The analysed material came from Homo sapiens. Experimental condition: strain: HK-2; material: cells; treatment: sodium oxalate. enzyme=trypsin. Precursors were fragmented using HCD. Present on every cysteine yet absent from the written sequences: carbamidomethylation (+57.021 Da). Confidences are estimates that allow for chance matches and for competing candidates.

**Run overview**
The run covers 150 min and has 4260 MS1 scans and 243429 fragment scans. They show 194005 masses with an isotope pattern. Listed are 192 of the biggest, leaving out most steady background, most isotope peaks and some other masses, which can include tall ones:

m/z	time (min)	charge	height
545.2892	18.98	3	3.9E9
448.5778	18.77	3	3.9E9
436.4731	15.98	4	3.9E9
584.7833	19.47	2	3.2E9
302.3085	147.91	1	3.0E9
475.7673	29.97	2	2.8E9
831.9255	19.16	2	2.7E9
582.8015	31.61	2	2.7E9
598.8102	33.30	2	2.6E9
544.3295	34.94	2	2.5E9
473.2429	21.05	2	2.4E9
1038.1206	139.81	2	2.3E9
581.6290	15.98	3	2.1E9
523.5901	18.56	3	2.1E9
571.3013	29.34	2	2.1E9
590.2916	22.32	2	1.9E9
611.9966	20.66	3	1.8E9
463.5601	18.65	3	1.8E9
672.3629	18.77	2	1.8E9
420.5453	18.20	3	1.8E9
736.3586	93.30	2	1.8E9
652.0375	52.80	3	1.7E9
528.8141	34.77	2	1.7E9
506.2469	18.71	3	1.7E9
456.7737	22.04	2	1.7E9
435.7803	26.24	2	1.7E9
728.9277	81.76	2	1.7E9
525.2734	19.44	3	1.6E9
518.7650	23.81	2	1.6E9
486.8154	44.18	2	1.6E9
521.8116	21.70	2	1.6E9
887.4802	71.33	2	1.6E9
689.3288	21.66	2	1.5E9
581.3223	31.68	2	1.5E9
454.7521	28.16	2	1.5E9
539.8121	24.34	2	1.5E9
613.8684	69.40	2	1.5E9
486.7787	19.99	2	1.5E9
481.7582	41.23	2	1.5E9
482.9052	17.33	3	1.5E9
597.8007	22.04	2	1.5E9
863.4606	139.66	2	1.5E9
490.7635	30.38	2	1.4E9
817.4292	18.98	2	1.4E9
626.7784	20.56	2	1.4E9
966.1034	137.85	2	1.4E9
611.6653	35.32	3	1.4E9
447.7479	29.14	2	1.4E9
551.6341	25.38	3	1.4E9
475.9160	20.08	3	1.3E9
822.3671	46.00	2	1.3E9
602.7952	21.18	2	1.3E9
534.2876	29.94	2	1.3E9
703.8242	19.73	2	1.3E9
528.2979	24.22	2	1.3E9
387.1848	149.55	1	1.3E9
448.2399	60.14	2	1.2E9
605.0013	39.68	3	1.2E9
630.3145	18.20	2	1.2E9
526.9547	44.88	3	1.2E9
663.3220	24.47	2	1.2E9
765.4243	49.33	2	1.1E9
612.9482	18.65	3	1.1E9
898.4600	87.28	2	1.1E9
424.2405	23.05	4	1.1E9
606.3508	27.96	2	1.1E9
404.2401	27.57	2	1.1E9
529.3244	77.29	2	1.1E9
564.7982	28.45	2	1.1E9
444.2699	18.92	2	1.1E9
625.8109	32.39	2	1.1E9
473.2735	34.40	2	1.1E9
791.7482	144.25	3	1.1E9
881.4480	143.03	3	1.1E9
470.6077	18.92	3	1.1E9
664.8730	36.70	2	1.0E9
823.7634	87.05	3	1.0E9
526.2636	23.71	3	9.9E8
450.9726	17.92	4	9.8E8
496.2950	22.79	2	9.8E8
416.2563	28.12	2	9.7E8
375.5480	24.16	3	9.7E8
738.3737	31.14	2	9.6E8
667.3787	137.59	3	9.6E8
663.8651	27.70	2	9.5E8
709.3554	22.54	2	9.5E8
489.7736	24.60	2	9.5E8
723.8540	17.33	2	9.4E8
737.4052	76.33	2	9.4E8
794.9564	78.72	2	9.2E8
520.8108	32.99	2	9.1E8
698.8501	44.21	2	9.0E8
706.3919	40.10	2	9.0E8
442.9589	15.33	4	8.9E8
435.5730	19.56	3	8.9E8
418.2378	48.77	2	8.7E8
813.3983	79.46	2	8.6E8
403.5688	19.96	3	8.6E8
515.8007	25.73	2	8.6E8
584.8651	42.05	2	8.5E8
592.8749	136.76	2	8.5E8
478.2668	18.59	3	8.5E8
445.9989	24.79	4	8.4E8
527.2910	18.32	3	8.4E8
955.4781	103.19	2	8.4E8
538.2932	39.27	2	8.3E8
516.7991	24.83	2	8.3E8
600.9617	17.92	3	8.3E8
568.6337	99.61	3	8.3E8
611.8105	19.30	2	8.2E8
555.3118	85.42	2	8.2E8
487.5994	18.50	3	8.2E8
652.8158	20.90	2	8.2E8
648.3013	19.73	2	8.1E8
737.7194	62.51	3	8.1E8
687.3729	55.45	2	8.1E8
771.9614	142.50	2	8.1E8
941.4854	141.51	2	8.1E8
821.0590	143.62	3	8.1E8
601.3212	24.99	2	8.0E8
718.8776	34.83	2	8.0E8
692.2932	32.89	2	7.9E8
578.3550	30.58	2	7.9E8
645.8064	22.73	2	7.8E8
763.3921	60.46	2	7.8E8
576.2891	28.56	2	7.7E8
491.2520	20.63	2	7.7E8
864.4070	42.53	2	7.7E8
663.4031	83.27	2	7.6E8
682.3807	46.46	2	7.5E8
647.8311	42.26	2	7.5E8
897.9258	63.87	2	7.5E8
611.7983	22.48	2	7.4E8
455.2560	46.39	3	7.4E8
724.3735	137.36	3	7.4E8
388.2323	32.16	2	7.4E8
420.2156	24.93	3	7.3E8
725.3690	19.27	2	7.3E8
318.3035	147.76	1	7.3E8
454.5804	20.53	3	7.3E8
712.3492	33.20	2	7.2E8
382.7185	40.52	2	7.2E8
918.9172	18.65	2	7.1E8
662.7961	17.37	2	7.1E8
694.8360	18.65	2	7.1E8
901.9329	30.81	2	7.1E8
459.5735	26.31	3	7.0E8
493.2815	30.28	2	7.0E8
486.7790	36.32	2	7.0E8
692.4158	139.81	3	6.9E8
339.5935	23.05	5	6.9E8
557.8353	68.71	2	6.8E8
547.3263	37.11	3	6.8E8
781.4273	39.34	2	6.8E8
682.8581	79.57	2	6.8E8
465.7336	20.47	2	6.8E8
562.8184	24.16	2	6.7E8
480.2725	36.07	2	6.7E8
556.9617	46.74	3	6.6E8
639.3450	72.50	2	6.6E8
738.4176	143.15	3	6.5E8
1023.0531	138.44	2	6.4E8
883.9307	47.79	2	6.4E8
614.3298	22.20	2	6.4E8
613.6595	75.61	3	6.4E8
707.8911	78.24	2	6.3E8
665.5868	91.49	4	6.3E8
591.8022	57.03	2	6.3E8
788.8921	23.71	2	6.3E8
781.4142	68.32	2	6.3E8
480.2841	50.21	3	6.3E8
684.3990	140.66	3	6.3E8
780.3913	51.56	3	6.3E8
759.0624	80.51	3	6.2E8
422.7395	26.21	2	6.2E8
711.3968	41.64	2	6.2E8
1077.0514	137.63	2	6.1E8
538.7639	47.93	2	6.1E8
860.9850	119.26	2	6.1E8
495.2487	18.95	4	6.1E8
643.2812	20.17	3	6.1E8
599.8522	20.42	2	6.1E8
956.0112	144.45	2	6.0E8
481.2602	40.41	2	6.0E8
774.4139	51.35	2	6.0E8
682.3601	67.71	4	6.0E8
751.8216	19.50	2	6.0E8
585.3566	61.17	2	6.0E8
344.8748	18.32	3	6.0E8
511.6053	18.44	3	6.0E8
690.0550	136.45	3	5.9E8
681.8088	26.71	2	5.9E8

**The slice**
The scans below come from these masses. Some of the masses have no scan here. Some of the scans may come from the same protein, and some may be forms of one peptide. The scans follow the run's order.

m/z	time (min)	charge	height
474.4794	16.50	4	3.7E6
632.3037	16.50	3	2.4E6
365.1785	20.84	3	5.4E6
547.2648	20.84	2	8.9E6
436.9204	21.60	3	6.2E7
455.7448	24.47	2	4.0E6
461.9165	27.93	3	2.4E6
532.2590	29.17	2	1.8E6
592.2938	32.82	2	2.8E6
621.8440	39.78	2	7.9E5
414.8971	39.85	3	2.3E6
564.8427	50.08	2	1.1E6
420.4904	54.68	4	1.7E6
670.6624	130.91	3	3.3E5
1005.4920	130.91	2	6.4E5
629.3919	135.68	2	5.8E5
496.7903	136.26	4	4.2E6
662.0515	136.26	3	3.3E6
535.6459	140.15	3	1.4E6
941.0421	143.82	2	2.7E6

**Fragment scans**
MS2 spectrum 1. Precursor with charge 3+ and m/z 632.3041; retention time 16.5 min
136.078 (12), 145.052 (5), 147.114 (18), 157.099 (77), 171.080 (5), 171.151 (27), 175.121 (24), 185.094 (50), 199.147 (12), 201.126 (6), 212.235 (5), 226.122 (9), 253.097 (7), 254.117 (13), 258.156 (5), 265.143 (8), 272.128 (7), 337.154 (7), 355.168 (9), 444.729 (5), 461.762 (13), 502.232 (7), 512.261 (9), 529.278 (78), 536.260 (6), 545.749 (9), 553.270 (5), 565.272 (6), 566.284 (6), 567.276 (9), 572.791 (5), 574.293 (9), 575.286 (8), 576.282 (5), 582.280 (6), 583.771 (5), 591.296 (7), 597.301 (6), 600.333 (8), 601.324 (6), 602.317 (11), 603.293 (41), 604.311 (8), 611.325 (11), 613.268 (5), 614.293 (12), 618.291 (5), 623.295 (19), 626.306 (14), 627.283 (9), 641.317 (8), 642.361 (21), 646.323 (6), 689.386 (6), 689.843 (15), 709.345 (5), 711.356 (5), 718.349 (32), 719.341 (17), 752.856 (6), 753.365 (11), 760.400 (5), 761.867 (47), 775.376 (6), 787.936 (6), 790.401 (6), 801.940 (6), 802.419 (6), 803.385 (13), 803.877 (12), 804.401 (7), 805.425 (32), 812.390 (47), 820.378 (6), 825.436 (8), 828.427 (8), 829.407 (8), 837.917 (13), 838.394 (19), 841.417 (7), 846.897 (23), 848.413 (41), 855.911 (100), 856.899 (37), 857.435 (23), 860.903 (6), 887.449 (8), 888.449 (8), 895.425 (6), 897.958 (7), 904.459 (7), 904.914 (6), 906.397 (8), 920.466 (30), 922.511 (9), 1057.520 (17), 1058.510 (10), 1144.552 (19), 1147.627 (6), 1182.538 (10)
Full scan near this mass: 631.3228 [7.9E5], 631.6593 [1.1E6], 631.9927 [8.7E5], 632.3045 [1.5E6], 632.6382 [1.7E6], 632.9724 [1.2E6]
What each peak is: 175.121 (y1 +R); 529.278 (y4 +PQE); 265.143 (y4^2+); 642.361 (y5 +L); 805.425 (y6 +Y); 920.466 (y7 +D); 1057.520 (y8 +H); 1144.552 (y9 +S); 689.843 (y11^2+ +PH); 718.349 (y12^2+ +G); 761.867 (y13^2+ +S); 812.390 (y14^2+ +T); 855.911 (y15^2+ +S); 603.293 (y16^3+ +P); 185.094 (b2 +SP); 272.128 (b3 +S); 709.345 (y12-18^2+); 752.856 (y13-18^2+); 803.385 (y14-18^2+); 803.877 (y14-17^2+); 846.897 (y15-18^2+); 895.425 (y16-18^2+); 254.117 (b3-18); 355.168 (b4-18); 157.099 (a2); 226.122 (internal PQ); 253.097 (internal HD); 136.078 (immonium Y)
Candidate sequences:
* SPSTSGPHSHDYLPQER - confident, 99%
Protein: Helicase MOV-10 (MOV10, Q9HCE1)

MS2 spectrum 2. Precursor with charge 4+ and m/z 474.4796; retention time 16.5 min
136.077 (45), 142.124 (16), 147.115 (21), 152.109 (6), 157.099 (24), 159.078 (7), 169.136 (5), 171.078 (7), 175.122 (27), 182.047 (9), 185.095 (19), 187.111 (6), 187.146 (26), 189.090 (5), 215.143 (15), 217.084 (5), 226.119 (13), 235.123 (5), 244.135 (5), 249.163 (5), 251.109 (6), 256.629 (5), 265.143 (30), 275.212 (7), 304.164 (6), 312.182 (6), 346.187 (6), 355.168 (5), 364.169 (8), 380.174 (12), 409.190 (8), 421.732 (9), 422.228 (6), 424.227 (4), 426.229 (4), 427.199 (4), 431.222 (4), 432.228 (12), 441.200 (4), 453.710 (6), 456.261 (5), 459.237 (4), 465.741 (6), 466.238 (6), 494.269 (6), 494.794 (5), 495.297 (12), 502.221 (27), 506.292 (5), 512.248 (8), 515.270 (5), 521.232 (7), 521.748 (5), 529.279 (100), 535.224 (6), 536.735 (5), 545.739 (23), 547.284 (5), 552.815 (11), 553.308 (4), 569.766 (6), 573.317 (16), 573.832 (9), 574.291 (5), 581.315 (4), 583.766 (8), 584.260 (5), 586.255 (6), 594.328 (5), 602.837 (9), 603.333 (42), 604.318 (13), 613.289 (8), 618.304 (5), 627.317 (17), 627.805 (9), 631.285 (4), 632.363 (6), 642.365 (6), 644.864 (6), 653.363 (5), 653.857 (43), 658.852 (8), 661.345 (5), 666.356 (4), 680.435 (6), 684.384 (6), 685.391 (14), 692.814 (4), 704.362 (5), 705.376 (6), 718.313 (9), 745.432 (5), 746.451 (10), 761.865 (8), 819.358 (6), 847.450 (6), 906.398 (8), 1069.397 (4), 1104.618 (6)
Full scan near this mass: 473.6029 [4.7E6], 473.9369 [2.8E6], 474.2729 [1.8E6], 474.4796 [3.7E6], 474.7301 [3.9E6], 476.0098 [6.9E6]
Same neutral mass as scan 1, at another charge and at about the same time. Recurring here: scan 1's b2, y1, y4, y4^2+, y5 and y13^2+.
What each peak is: 175.122 (y1 +R); 304.164 (y2 +E); 432.228 (y3 +Q); 529.279 (y4 +P); 265.143 (y4^2+); 642.365 (y5 +L); 761.865 (y13^2+); 185.095 (b2 +SP); 545.739 (b11^2+); 512.248 (y4-17); 256.629 (y4-17^2+); 355.168 (b4-18); 536.735 (b11-18^2+); 157.099 (a2); 244.135 (a3); 136.077 (immonium Y)
Candidate sequences:
* SPSTSGPHSHDYLPQER - confident, 99%
Protein: Helicase MOV-10 (MOV10, Q9HCE1)

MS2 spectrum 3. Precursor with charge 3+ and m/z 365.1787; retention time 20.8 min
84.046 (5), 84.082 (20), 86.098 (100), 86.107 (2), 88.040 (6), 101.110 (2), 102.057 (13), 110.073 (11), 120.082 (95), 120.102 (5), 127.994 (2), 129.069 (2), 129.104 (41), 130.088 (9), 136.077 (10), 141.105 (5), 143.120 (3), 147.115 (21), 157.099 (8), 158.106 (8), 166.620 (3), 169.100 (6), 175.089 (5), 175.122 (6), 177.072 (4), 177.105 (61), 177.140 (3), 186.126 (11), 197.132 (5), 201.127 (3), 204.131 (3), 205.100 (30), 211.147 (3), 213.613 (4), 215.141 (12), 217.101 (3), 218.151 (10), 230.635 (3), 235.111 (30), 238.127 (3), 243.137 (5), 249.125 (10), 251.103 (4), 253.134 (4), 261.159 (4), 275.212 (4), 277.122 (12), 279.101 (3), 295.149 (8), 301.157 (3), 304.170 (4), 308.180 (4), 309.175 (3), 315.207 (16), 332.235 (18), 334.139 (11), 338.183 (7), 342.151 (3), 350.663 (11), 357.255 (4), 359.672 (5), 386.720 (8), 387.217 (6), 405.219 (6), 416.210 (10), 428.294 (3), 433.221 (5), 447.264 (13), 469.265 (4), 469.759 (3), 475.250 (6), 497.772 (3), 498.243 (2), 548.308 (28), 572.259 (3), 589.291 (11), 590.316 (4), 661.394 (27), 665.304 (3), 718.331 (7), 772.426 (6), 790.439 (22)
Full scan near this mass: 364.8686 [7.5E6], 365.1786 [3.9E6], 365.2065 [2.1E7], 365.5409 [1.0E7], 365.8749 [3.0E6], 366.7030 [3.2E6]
What each peak is: 175.122 (y1 +R); 338.183 (y2 +Y); 475.250 (y3 +H); 238.127 (y3^2+); 589.291 (y4 +N); 295.149 (y4^2+); 718.331 (y5 +E); 359.672 (y5^2+); 416.210 (y6^2+ +L); 572.259 (y4-17); 350.663 (y5-18^2+); 88.040 (a1); 235.111 (a2); 84.046 (immonium E-18); 86.098 (immonium L/I); 102.057 (immonium E); 110.073 (immonium H); 120.082 (immonium F); 136.077 (immonium Y)
Candidate sequences:
* DFLENHYR - fairly confident, 85%
Protein: Complement C3 (C3, Q2UVX4, Bos taurus), a common contaminant

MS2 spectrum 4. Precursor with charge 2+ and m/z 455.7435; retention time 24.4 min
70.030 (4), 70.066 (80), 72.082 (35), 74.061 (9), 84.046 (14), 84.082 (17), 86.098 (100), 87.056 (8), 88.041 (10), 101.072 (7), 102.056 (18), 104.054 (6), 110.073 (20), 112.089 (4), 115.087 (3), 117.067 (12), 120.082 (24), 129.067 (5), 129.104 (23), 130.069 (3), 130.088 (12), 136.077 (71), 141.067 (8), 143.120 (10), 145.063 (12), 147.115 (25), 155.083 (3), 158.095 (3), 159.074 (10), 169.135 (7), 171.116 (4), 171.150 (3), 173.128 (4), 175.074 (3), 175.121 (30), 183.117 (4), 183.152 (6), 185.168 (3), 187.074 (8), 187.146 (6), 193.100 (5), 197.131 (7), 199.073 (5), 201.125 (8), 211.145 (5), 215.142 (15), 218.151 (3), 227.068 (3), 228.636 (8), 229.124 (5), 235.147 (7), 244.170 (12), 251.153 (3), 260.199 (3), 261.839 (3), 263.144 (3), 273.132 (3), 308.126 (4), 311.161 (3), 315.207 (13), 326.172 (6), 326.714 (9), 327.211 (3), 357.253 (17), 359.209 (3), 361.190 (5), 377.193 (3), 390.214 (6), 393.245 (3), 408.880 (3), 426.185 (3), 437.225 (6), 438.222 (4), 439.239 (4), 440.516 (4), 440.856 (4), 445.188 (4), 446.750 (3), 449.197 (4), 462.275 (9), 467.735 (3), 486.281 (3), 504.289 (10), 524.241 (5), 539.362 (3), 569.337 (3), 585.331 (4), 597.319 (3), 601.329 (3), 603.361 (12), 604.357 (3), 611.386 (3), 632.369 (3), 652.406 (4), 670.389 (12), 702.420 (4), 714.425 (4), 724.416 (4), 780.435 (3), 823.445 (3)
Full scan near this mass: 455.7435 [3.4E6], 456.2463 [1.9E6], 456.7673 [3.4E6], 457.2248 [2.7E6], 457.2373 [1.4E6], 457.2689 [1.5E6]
What each peak is: 147.115 (y1 +K); 218.151 (y2 +A); 315.207 (y3 +P); 462.275 (y4 +F); 724.416 (y6 +YV); 187.074 (b2 +GE); 449.197 (b4 +YV); 129.104 (y1-18); 130.088 (y1-17); 201.125 (y2-17); 159.074 (a2); 70.066 (immonium P); 72.082 (immonium V); 84.046 (immonium E-18); 84.082 (immonium K-17); 102.056 (immonium E); 120.082 (immonium F); 136.077 (immonium Y)
Candidate sequences:
* GEYVFPAK - tentative, 55%
Protein: Helicase MOV-10 (MOV10, Q9HCE1), if the peptide is right

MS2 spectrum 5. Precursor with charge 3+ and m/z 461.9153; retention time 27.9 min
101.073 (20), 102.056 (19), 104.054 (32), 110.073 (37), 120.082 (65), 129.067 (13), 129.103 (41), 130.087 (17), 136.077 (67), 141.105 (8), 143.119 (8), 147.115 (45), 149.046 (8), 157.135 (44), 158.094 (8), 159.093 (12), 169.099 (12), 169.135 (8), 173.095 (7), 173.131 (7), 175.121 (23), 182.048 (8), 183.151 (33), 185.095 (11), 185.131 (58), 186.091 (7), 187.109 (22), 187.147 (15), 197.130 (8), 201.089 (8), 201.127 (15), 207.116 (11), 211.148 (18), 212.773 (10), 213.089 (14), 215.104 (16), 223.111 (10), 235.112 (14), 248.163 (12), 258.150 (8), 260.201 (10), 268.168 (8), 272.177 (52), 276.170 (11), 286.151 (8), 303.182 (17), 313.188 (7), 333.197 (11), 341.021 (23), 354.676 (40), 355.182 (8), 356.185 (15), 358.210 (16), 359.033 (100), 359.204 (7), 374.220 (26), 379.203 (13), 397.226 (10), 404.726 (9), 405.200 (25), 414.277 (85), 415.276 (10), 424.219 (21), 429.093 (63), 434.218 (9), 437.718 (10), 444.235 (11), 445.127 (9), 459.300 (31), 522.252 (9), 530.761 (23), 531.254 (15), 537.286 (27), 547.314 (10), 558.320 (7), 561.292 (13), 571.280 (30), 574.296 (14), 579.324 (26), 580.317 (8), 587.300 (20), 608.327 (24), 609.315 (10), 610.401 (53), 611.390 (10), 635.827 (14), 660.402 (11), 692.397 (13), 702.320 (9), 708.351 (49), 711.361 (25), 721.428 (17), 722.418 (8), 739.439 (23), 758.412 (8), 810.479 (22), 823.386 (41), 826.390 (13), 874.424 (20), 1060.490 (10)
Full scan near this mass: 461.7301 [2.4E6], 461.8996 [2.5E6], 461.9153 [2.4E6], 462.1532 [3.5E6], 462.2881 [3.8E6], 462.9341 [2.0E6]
What each peak is: 175.121 (y1 +R); 272.177 (y2 +P); 359.204 (y3 +S); 574.296 (y5 +SQ); 711.361 (y6 +H); 356.185 (y6^2+); 874.424 (y7 +Y); 437.718 (y7^2+); 1060.490 (y8 +W); 530.761 (y8^2+); 587.300 (y9^2+ +L); 635.827 (y10^2+ +P); 424.219 (y10^3+); 211.148 (b2 +IP); 158.094 (y1-17); 522.252 (y8-17^2+); 183.151 (a2); 101.073 (immonium Q); 110.073 (immonium H); 136.077 (immonium Y); 159.093 (immonium W)
Candidate sequences:
* IPLWYHSQSPR - confident, 99%
Protein: SUN domain-containing protein 2 (SUN2, Q9UH99)

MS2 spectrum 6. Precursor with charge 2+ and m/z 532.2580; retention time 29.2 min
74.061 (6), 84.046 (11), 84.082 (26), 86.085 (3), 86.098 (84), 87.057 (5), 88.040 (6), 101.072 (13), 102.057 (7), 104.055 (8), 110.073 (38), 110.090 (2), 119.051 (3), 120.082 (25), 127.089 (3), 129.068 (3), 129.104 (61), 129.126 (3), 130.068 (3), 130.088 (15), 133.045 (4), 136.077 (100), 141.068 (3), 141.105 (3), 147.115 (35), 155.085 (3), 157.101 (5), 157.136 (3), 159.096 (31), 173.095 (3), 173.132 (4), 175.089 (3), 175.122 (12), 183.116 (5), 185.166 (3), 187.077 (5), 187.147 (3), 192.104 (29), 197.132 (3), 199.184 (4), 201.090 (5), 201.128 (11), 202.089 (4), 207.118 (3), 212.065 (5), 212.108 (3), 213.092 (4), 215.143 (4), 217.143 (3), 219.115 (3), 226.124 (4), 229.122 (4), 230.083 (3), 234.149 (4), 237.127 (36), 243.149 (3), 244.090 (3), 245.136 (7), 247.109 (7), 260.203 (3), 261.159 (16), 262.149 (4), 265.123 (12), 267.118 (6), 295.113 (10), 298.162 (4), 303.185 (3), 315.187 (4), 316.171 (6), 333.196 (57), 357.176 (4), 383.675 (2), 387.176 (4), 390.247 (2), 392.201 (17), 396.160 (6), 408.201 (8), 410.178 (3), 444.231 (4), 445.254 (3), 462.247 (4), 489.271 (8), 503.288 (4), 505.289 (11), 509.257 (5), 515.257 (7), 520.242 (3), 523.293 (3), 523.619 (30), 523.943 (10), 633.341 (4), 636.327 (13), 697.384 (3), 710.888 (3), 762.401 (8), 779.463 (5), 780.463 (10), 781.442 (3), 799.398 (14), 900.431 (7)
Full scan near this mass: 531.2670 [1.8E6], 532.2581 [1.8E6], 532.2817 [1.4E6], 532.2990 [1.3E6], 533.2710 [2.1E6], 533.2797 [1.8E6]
What each peak is: 147.115 (y1 +K); 261.159 (y2 +N); 392.201 (y3 +M); 505.289 (y4 +I); 636.327 (y5 +M); 799.398 (y6 +Y); 900.431 (y7 +T); 265.123 (b2 +YT); 129.104 (y1-18); 130.088 (y1-17); 243.149 (y2-18); 247.109 (b2-18); 410.178 (b3-18); 237.127 (a2); 408.201 (internal YMI); 74.061 (immonium T); 84.082 (immonium K-17); 86.098 (immonium L/I); 87.057 (immonium N); 104.055 (immonium M); 136.077 (immonium Y)
Candidate sequences:
* YTYMIMNK - confident, 99%
Protein: Complement C3 (C3, Q2UVX4, Bos taurus), a common contaminant

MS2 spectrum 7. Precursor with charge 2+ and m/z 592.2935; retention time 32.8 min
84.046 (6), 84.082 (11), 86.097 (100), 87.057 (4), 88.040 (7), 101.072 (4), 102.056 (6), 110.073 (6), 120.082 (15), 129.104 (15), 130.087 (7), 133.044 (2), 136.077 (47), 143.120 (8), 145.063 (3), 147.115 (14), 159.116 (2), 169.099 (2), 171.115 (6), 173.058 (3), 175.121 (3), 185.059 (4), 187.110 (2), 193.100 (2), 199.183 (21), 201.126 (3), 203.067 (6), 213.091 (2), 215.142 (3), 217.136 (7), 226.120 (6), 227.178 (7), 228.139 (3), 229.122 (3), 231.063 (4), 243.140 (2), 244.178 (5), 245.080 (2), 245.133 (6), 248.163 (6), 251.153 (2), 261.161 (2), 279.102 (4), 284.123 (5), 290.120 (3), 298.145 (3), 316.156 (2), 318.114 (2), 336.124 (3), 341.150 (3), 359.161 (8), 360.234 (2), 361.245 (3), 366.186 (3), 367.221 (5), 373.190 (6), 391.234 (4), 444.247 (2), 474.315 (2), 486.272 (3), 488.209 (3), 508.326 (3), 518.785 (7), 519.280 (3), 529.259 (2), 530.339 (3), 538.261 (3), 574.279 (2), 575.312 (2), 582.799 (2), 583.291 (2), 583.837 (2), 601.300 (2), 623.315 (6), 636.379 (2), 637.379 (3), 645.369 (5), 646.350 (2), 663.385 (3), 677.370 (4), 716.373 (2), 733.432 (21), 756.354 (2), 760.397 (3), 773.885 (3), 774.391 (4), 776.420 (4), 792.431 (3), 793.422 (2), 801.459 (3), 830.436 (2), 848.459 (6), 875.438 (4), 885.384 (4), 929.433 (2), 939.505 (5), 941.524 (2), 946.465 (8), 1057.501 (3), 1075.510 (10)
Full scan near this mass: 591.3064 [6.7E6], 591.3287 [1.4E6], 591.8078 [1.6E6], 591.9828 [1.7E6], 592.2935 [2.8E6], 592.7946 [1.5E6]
What each peak is: 147.115 (y1 +K); 248.163 (y2 +T); 361.245 (y3 +I); 508.326 (y4 +F); 636.379 (y5 +Q); 733.432 (y6 +P); 367.221 (y6^2+); 848.459 (y7 +D); 173.058 (b2 +DG); 336.124 (b3 +Y); 129.104 (y1-18); 130.087 (y1-17); 318.114 (b3-18); 88.040 (a1); 145.063 (a2); 583.291 (prec-18^2+); 213.091 (internal DP); 215.142 (internal IT); 226.120 (internal PQ); 261.161 (internal FI); 279.102 (internal YD); 341.150 (internal DPQ); 373.190 (internal PQF); 84.046 (immonium Q-17); 84.082 (immonium K-17); 86.097 (immonium L/I); 101.072 (immonium Q); 120.082 (immonium F); 136.077 (immonium Y)
Candidate sequences:
* DGYDPQFITK - confident, 99%
Protein: Helicase MOV-10 (MOV10, Q9HCE1)

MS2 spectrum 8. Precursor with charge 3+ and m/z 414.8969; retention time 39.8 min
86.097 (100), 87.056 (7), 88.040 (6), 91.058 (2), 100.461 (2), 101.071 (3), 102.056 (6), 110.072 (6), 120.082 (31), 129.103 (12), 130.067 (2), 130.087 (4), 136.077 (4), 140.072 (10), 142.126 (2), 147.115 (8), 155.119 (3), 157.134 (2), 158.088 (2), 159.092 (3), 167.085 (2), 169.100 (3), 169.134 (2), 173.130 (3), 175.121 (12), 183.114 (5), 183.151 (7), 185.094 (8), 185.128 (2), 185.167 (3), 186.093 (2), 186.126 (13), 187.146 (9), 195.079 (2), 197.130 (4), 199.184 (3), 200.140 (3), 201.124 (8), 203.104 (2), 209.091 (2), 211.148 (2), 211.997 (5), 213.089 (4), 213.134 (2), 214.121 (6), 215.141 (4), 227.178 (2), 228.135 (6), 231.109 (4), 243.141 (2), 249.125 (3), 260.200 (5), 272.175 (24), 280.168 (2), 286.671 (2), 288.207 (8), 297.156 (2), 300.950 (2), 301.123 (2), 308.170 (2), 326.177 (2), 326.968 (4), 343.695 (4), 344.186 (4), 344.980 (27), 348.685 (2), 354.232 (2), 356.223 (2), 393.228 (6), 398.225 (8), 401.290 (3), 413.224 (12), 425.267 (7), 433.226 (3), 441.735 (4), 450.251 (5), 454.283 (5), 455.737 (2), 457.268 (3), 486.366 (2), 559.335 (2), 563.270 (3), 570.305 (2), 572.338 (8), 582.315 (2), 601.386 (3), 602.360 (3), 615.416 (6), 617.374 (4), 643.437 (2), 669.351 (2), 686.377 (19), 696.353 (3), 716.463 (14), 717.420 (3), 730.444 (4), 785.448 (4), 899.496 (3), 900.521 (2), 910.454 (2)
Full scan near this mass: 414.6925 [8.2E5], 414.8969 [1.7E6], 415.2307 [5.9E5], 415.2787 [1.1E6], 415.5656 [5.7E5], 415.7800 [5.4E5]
What each peak is: 175.121 (y1 +R); 288.207 (y2 +L); 425.267 (y3 +H); 213.134 (y3^2+); 572.338 (y4 +F); 286.671 (y4^2+); 686.377 (y5 +N); 343.695 (y5^2+); 785.448 (y6 +V); 393.228 (y6^2+); 899.496 (y7 +N); 450.251 (y7^2+); 344.186 (b3 +ETL); 669.351 (y5-17); 441.735 (y7-17^2+); 213.089 (b2-18); 326.177 (b3-18); 102.056 (a1); 203.104 (a2); 186.126 (internal NV-28); 187.146 (internal TL-28); 197.130 (internal TL-18); 200.140 (internal LN-28); 214.121 (internal NV); 215.141 (internal TL); 228.135 (internal LN); 398.225 (internal FHL); 86.097 (immonium L/I); 87.056 (immonium N); 110.072 (immonium H); 120.082 (immonium F)
Candidate sequences:
* ETLNVNFHLR - confident, 99%
Protein: Complement C3 (C3, Q2UVX4, Bos taurus), a common contaminant

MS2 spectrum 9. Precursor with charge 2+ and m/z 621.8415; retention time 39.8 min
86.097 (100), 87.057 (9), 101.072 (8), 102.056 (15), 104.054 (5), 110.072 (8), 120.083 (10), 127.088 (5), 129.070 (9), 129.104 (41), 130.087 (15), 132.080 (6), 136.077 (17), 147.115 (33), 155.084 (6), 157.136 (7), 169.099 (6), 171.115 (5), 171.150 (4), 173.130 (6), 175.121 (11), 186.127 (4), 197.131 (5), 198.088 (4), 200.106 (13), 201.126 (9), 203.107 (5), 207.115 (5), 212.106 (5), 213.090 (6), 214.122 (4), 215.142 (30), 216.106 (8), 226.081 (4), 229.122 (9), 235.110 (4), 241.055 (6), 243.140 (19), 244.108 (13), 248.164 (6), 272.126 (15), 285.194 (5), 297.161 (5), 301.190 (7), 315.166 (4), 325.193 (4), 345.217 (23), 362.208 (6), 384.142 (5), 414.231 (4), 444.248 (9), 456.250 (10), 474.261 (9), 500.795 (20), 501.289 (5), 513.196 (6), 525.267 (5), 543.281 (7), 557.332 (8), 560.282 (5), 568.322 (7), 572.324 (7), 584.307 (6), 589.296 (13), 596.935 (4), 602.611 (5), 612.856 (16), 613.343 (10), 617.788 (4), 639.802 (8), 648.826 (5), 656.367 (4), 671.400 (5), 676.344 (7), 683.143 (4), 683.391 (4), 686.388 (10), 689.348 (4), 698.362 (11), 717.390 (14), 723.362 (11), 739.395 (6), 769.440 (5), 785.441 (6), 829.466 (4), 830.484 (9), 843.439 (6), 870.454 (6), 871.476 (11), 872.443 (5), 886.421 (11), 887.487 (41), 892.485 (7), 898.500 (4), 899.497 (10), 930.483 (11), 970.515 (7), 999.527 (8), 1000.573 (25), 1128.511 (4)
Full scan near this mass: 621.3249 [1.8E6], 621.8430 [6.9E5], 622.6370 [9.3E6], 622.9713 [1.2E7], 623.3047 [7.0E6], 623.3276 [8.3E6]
What each peak is: 175.121 (y1 +R); 572.324 (y4 +FHL); 785.441 (y6 +VN); 899.497 (y7 +N); 213.090 (b2-18); 102.056 (a1); 86.097 (immonium L/I); 87.057 (immonium N); 110.072 (immonium H); 120.083 (immonium F)
Candidate sequences:
* ETLNVNFHLR - doubtful, 30%
Protein: Complement C3 (C3, Q2UVX4, Bos taurus), a common contaminant, if the peptide is right

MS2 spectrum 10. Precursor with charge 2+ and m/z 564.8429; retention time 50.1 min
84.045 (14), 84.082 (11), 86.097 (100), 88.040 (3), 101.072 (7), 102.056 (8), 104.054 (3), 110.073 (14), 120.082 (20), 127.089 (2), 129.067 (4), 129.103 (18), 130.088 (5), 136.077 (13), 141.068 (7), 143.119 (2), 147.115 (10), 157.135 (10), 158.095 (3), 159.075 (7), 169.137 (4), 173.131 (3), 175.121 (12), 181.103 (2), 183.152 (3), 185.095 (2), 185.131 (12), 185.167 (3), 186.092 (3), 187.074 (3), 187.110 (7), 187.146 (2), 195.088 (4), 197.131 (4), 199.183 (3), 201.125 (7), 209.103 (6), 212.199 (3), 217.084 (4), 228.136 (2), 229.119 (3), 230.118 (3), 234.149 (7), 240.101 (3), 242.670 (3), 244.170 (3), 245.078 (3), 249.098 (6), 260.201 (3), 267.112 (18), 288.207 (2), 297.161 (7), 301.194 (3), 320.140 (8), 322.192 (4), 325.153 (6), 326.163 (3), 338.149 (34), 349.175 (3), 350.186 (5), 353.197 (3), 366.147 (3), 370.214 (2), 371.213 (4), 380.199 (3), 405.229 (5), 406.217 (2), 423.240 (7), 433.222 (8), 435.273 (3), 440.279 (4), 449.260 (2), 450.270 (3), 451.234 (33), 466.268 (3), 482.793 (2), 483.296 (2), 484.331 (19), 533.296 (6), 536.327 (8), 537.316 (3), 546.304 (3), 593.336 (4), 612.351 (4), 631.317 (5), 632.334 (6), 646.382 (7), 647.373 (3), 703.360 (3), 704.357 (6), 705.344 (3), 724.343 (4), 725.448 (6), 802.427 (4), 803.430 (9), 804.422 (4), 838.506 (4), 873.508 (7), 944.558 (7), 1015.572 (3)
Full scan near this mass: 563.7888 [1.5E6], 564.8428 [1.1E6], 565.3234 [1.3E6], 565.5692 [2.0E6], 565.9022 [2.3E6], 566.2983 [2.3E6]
What each peak is: 147.115 (y1 +K); 234.149 (y2 +S); 349.175 (y3 +D); 533.296 (y5 +AI); 646.382 (y6 +I); 873.508 (y8 +NL); 944.558 (y9 +A); 1015.572 (y10 +A); 185.131 (b2 +LA); 370.214 (b4 +AN); 483.296 (b5 +L); 129.103 (y1-18); 130.088 (y1-17); 466.268 (b5-17); 157.135 (a2); 84.082 (immonium K-17); 86.097 (immonium L/I); 88.040 (immonium D)
Candidate sequences:
* LAANLIAIDSK - confident, 98%
Protein: Complement C3 (C3, Q2UVX4, Bos taurus), a common contaminant

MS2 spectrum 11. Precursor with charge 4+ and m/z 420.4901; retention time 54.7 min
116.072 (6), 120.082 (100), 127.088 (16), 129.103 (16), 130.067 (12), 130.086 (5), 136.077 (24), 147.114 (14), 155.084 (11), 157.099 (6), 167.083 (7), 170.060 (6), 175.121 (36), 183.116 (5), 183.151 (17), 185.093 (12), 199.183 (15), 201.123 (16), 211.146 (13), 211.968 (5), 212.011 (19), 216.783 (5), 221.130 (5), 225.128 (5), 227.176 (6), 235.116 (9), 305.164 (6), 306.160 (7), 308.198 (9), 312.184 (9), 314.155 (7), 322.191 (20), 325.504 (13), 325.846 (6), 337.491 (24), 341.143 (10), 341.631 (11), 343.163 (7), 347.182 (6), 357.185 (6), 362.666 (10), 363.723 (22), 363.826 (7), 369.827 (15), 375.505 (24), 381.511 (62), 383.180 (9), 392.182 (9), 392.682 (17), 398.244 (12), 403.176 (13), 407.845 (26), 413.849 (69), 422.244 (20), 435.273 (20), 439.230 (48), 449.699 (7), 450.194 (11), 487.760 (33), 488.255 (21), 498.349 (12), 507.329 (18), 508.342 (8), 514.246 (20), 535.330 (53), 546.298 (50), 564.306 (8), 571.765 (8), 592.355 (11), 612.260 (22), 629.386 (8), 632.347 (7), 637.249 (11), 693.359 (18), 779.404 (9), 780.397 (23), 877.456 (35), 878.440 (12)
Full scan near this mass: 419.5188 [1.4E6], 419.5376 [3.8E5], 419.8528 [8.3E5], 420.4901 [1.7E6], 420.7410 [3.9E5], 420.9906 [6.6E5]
What each peak is: 175.121 (y1 +R); 312.184 (y2 +H); 225.128 (y3^2+ +H); 546.298 (y4 +P); 693.359 (y5 +F); 347.182 (y5^2+); 780.397 (y6 +S); 877.456 (y7 +P); 439.230 (y7^2+); 487.760 (y8^2+ +P); 325.504 (y8^3+); 211.146 (b2 +IP); 308.198 (b3 +P); 535.330 (b5 +LN); 564.306 (y10-17^2+); 183.151 (a2); 398.244 (internal LNLG); 422.244 (internal PPLN); 592.355 (internal PPLNLG); 120.082 (immonium F)
Candidate sequences:
* IPPLNLGPPSFPHHR - confident, 99%
Protein: Mannosyl-oligosaccharide 1,2-alpha-mannosidase IB (MAN1A2, O60476)

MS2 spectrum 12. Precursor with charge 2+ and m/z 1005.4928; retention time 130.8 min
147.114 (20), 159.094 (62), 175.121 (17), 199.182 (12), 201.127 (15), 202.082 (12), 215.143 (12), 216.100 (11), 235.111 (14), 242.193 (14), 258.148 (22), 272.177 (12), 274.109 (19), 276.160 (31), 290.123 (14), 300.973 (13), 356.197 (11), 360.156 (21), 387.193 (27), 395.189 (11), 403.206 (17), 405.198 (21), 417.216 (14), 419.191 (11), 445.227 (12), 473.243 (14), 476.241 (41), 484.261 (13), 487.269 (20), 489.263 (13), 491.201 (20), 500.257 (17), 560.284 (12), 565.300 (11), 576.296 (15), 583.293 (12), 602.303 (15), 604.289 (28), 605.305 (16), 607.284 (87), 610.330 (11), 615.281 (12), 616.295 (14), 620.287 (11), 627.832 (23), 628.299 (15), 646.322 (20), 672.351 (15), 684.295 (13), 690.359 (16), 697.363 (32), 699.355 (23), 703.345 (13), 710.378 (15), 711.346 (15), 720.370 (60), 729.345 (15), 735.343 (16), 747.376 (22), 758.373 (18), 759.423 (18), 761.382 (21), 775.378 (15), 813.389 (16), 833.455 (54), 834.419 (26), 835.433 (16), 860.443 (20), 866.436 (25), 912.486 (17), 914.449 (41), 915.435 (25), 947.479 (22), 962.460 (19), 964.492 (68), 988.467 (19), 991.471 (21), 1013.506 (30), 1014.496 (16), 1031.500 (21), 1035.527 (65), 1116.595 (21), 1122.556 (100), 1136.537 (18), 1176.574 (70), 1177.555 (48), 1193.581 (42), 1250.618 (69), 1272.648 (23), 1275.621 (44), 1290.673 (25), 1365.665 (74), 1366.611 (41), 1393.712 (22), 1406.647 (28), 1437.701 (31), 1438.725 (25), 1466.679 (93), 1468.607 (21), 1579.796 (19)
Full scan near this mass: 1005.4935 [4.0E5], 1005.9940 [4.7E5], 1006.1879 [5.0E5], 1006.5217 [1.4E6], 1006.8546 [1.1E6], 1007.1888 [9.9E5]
What each peak is: 175.121 (y1 +R); 487.269 (y5); 602.303 (y6 +D); 699.355 (y7 +P); 813.389 (y8 +N); 914.449 (y9 +T); 1013.506 (y10 +V); 1176.574 (y11 +Y); 1275.621 (y12 +V); 1406.647 (y13 +M); 491.201 (b4); 604.289 (b5 +L)
Candidate sequences:
* MPFDLMVYVTNPDGSPAR - fairly confident, 90%
Protein: Complement C3 (C3, Q2UVX4, Bos taurus), a common contaminant

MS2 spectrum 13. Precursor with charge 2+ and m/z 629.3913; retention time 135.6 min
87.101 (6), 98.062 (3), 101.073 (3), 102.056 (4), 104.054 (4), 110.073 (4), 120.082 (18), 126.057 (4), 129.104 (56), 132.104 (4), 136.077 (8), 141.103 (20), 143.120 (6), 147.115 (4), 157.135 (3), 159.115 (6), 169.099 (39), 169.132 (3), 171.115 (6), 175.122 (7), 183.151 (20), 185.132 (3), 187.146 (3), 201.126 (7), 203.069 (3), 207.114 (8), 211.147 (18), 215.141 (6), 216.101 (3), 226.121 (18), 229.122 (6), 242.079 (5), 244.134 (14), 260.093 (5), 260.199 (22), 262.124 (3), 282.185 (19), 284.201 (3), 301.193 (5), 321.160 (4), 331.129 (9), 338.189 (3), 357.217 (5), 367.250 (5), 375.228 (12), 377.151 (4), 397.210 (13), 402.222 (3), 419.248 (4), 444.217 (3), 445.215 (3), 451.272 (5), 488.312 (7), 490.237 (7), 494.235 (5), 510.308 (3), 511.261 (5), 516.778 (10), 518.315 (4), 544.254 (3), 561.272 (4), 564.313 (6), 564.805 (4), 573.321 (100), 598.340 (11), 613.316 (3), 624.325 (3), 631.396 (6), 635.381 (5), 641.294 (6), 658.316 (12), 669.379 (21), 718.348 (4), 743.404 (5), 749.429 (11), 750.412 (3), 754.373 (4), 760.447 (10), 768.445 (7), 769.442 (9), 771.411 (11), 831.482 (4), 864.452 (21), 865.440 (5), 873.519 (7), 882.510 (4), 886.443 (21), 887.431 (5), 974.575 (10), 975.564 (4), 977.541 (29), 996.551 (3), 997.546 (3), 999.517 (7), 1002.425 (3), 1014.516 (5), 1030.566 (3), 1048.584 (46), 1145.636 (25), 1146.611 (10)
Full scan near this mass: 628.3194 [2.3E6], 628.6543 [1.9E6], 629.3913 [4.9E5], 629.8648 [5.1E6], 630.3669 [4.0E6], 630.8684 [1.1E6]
What each peak is: 175.122 (y1 +R); 419.248 (y3 +PF); 518.315 (y4 +V); 631.396 (y5 +I); 760.447 (y6 +E); 873.519 (y7 +L); 974.575 (y8 +T); 171.115 (b2 +GL); 284.201 (b3 +I); 402.222 (y3-17); 743.404 (y6-17); 143.120 (a2); 102.056 (immonium E); 120.082 (immonium F)
Candidate sequences:
* GLITLEIVPFR - fairly confident, 90%
Protein: Bifunctional 3'-phosphoadenosine 5'-phosphosulfate synthase 1 (PAPSS1, O43252)

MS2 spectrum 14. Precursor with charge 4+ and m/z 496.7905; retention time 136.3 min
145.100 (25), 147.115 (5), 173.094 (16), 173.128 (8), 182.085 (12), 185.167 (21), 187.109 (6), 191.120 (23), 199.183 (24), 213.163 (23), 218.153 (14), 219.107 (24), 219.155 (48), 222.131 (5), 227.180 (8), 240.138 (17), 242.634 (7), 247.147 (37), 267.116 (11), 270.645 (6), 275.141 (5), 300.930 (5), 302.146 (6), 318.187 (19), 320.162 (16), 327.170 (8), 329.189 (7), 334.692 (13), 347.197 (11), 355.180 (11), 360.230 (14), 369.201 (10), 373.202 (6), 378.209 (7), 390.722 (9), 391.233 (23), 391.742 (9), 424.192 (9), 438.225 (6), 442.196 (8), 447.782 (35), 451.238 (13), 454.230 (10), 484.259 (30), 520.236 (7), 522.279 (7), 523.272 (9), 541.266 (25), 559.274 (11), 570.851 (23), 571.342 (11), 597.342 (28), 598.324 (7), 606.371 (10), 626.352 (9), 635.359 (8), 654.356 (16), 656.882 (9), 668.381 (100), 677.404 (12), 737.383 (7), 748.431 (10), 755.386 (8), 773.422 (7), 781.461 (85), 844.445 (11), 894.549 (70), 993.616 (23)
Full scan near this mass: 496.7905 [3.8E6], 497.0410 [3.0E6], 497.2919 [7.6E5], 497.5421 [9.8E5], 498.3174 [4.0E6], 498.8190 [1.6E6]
What each peak is: 147.115 (y1 +K); 218.153 (y2 +A); 347.197 (y3 +E); 484.259 (y4 +H); 242.634 (y4^2+); 597.342 (y5 +L); 668.381 (y6 +A); 334.692 (y6^2+); 781.461 (y7 +I); 391.233 (y7^2+); 894.549 (y8 +L); 447.782 (y8^2+); 993.616 (y9 +V); 570.851 (y10^2+ +F); 606.371 (y11^2+ +A); 656.882 (y12^2+ +T); 559.274 (b5); 773.422 (b7 +LT); 844.445 (b8 +A); 329.189 (y3-18); 748.431 (y14-17^2+); 240.138 (b2-18); 454.230 (b4-18); 541.266 (b5-18); 654.356 (b6-18); 755.386 (b7-18); 378.209 (b7-18^2+); 145.100 (internal TA-28); 173.094 (internal TA); 185.167 (internal VL-28); 187.109 (internal VS); 199.183 (internal LI-28); 213.163 (internal VL); 227.180 (internal LI); 247.147 (internal FV); 318.187 (internal AFV); 320.162 (internal TAF); 360.230 (internal FVL); 451.238 (internal ALHE)
Candidate sequences:
* EKDVSLTAFVLIALHEAK - confident, 99%
Protein: Complement C3 (C3, Q2UVX4, Bos taurus), a common contaminant

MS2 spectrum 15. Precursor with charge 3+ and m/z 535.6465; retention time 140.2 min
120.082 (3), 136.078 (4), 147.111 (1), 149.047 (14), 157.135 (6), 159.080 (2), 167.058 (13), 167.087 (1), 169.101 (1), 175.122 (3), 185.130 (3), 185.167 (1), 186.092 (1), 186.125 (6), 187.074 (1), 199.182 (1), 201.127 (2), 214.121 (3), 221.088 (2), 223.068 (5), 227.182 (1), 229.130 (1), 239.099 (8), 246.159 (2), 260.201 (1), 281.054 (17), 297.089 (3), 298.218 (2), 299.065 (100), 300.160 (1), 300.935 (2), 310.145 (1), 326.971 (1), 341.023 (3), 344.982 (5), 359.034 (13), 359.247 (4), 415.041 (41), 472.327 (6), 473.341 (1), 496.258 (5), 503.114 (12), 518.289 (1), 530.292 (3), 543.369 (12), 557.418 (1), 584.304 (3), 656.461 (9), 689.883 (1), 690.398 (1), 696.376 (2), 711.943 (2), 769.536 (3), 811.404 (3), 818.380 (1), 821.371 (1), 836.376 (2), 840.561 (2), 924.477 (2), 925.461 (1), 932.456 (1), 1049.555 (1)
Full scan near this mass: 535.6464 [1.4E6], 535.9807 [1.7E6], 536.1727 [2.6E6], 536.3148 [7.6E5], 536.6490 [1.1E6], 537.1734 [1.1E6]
What each peak is: 175.122 (y1 +R); 246.159 (y2 +A); 359.247 (y3 +L); 472.327 (y4 +L); 543.369 (y5 +A); 656.461 (y6 +L); 769.536 (y7 +L); 840.561 (y8 +A); 214.121 (b2 +NV); 836.376 (b8); 229.130 (y2-17); 818.380 (b8-18); 932.456 (b9-17); 186.125 (a2); 136.078 (immonium Y)
Candidate sequences:
* NVEATSYALLALLAR - fairly confident, 90%
Protein: Complement C3 (C3, Q2UVX4, Bos taurus), a common contaminant

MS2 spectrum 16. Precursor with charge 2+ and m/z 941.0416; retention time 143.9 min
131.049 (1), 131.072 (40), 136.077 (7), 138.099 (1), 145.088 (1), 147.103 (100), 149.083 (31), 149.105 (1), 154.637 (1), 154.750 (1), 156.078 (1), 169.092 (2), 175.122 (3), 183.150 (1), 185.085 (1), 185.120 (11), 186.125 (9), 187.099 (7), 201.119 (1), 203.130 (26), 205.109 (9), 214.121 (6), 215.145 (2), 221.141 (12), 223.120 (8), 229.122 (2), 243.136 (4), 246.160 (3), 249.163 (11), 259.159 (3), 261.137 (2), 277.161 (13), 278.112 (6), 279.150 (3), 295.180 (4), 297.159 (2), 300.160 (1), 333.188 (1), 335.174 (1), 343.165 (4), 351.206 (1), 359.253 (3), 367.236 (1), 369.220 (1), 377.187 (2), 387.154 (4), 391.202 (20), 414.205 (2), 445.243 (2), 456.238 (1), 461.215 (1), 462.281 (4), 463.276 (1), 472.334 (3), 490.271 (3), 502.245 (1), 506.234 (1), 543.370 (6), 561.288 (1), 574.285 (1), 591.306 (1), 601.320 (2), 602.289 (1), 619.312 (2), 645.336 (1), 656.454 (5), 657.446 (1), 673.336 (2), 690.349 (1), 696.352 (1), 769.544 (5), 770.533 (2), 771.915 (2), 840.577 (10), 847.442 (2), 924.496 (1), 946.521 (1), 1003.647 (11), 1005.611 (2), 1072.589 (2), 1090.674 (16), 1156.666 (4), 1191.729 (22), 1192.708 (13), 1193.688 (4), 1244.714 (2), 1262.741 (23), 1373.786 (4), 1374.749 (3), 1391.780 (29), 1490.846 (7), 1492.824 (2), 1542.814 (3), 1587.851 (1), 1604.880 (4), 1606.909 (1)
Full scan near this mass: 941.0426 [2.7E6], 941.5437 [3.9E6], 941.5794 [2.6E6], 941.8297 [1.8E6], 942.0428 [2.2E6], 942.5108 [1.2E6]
Relative to scan 15, the neutral mass is about 276.15 Da heavier. The peaks in common include that scan's y1, y2, y4, y5, y6, y7 and y8. Shifted by that mass: scan 15's b2 to 490.271 (b4 here).
What each peak is: 175.122 (y1 +R); 246.160 (y2 +A); 472.334 (y4 +LL); 543.370 (y5 +A); 656.454 (y6 +L); 769.544 (y7 +L); 840.577 (y8 +A); 1003.647 (y9 +Y); 1090.674 (y10 +S); 1191.729 (y11 +T); 1262.741 (y12 +A); 1391.780 (y13 +E); 1490.846 (y14 +V); 1604.880 (y15 +N); 277.161 (b2 +LY); 391.202 (b3 +N); 490.271 (b4 +V); 619.312 (b5 +E); 690.349 (b6 +A); 1244.714 (y12-18); 1373.786 (y13-18); 1374.749 (y13-17); 1587.851 (y15-17); 602.289 (b5-17); 673.336 (b6-17); 249.163 (a2); 300.160 (internal VEA); 343.165 (internal NVE); 377.187 (internal YNV); 414.205 (internal NVEA); 506.234 (internal YNVE); 136.077 (immonium Y)
Candidate sequences:
* LYNVEATSYALLALLAR - confident, 99%
Protein: Complement C3 (C3, Q2UVX4, Bos taurus), a common contaminant

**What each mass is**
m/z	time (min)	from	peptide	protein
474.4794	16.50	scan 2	SPSTSGPHSHDYLPQER	MOV10
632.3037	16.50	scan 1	SPSTSGPHSHDYLPQER	MOV10
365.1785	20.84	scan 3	DFLENHYR	C3 of Bos taurus, a contaminant
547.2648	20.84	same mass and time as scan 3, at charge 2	DFLENHYR	C3 of Bos taurus, a contaminant
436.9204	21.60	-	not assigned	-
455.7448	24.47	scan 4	GEYVFPAK (uncertain)	MOV10, if the peptide is right
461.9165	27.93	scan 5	IPLWYHSQSPR	SUN2
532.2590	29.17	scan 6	YTYMIMNK	C3 of Bos taurus, a contaminant
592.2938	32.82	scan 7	DGYDPQFITK	MOV10
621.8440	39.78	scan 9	ETLNVNFHLR (only a guess)	C3 of Bos taurus, a contaminant, if the peptide is right
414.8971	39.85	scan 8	ETLNVNFHLR	C3 of Bos taurus, a contaminant
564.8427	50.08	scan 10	LAANLIAIDSK	C3 of Bos taurus, a contaminant
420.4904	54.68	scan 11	IPPLNLGPPSFPHHR	MAN1A2
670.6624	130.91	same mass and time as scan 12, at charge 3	MPFDLMVYVTNPDGSPAR	C3 of Bos taurus, a contaminant
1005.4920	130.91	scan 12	MPFDLMVYVTNPDGSPAR	C3 of Bos taurus, a contaminant
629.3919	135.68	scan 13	GLITLEIVPFR	PAPSS1
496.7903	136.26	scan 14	EKDVSLTAFVLIALHEAK	C3 of Bos taurus, a contaminant
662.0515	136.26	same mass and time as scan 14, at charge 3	EKDVSLTAFVLIALHEAK	C3 of Bos taurus, a contaminant
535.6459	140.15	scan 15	NVEATSYALLALLAR	C3 of Bos taurus, a contaminant
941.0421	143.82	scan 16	LYNVEATSYALLALLAR	C3 of Bos taurus, a contaminant

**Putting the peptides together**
- Scans 1, 2 and 7: 2 peptides of Helicase MOV-10 (MOV10, Q9HCE1). These scans cover residues 718-727 and 969-985 of its 1003 residues. Scan 4 may belong here too.
- Scans 3, 6, 8, 10, 12, 14, 15 and 16: 8 peptides of Complement C3 (C3, Q2UVX4, Bos taurus), a common contaminant. These scans cover residues 367-384, 467-476, 488-495, 1087-1097, 1137-1154, 1173-1180 and 1226-1242 of its 1661 residues. Scan 9 may belong here too.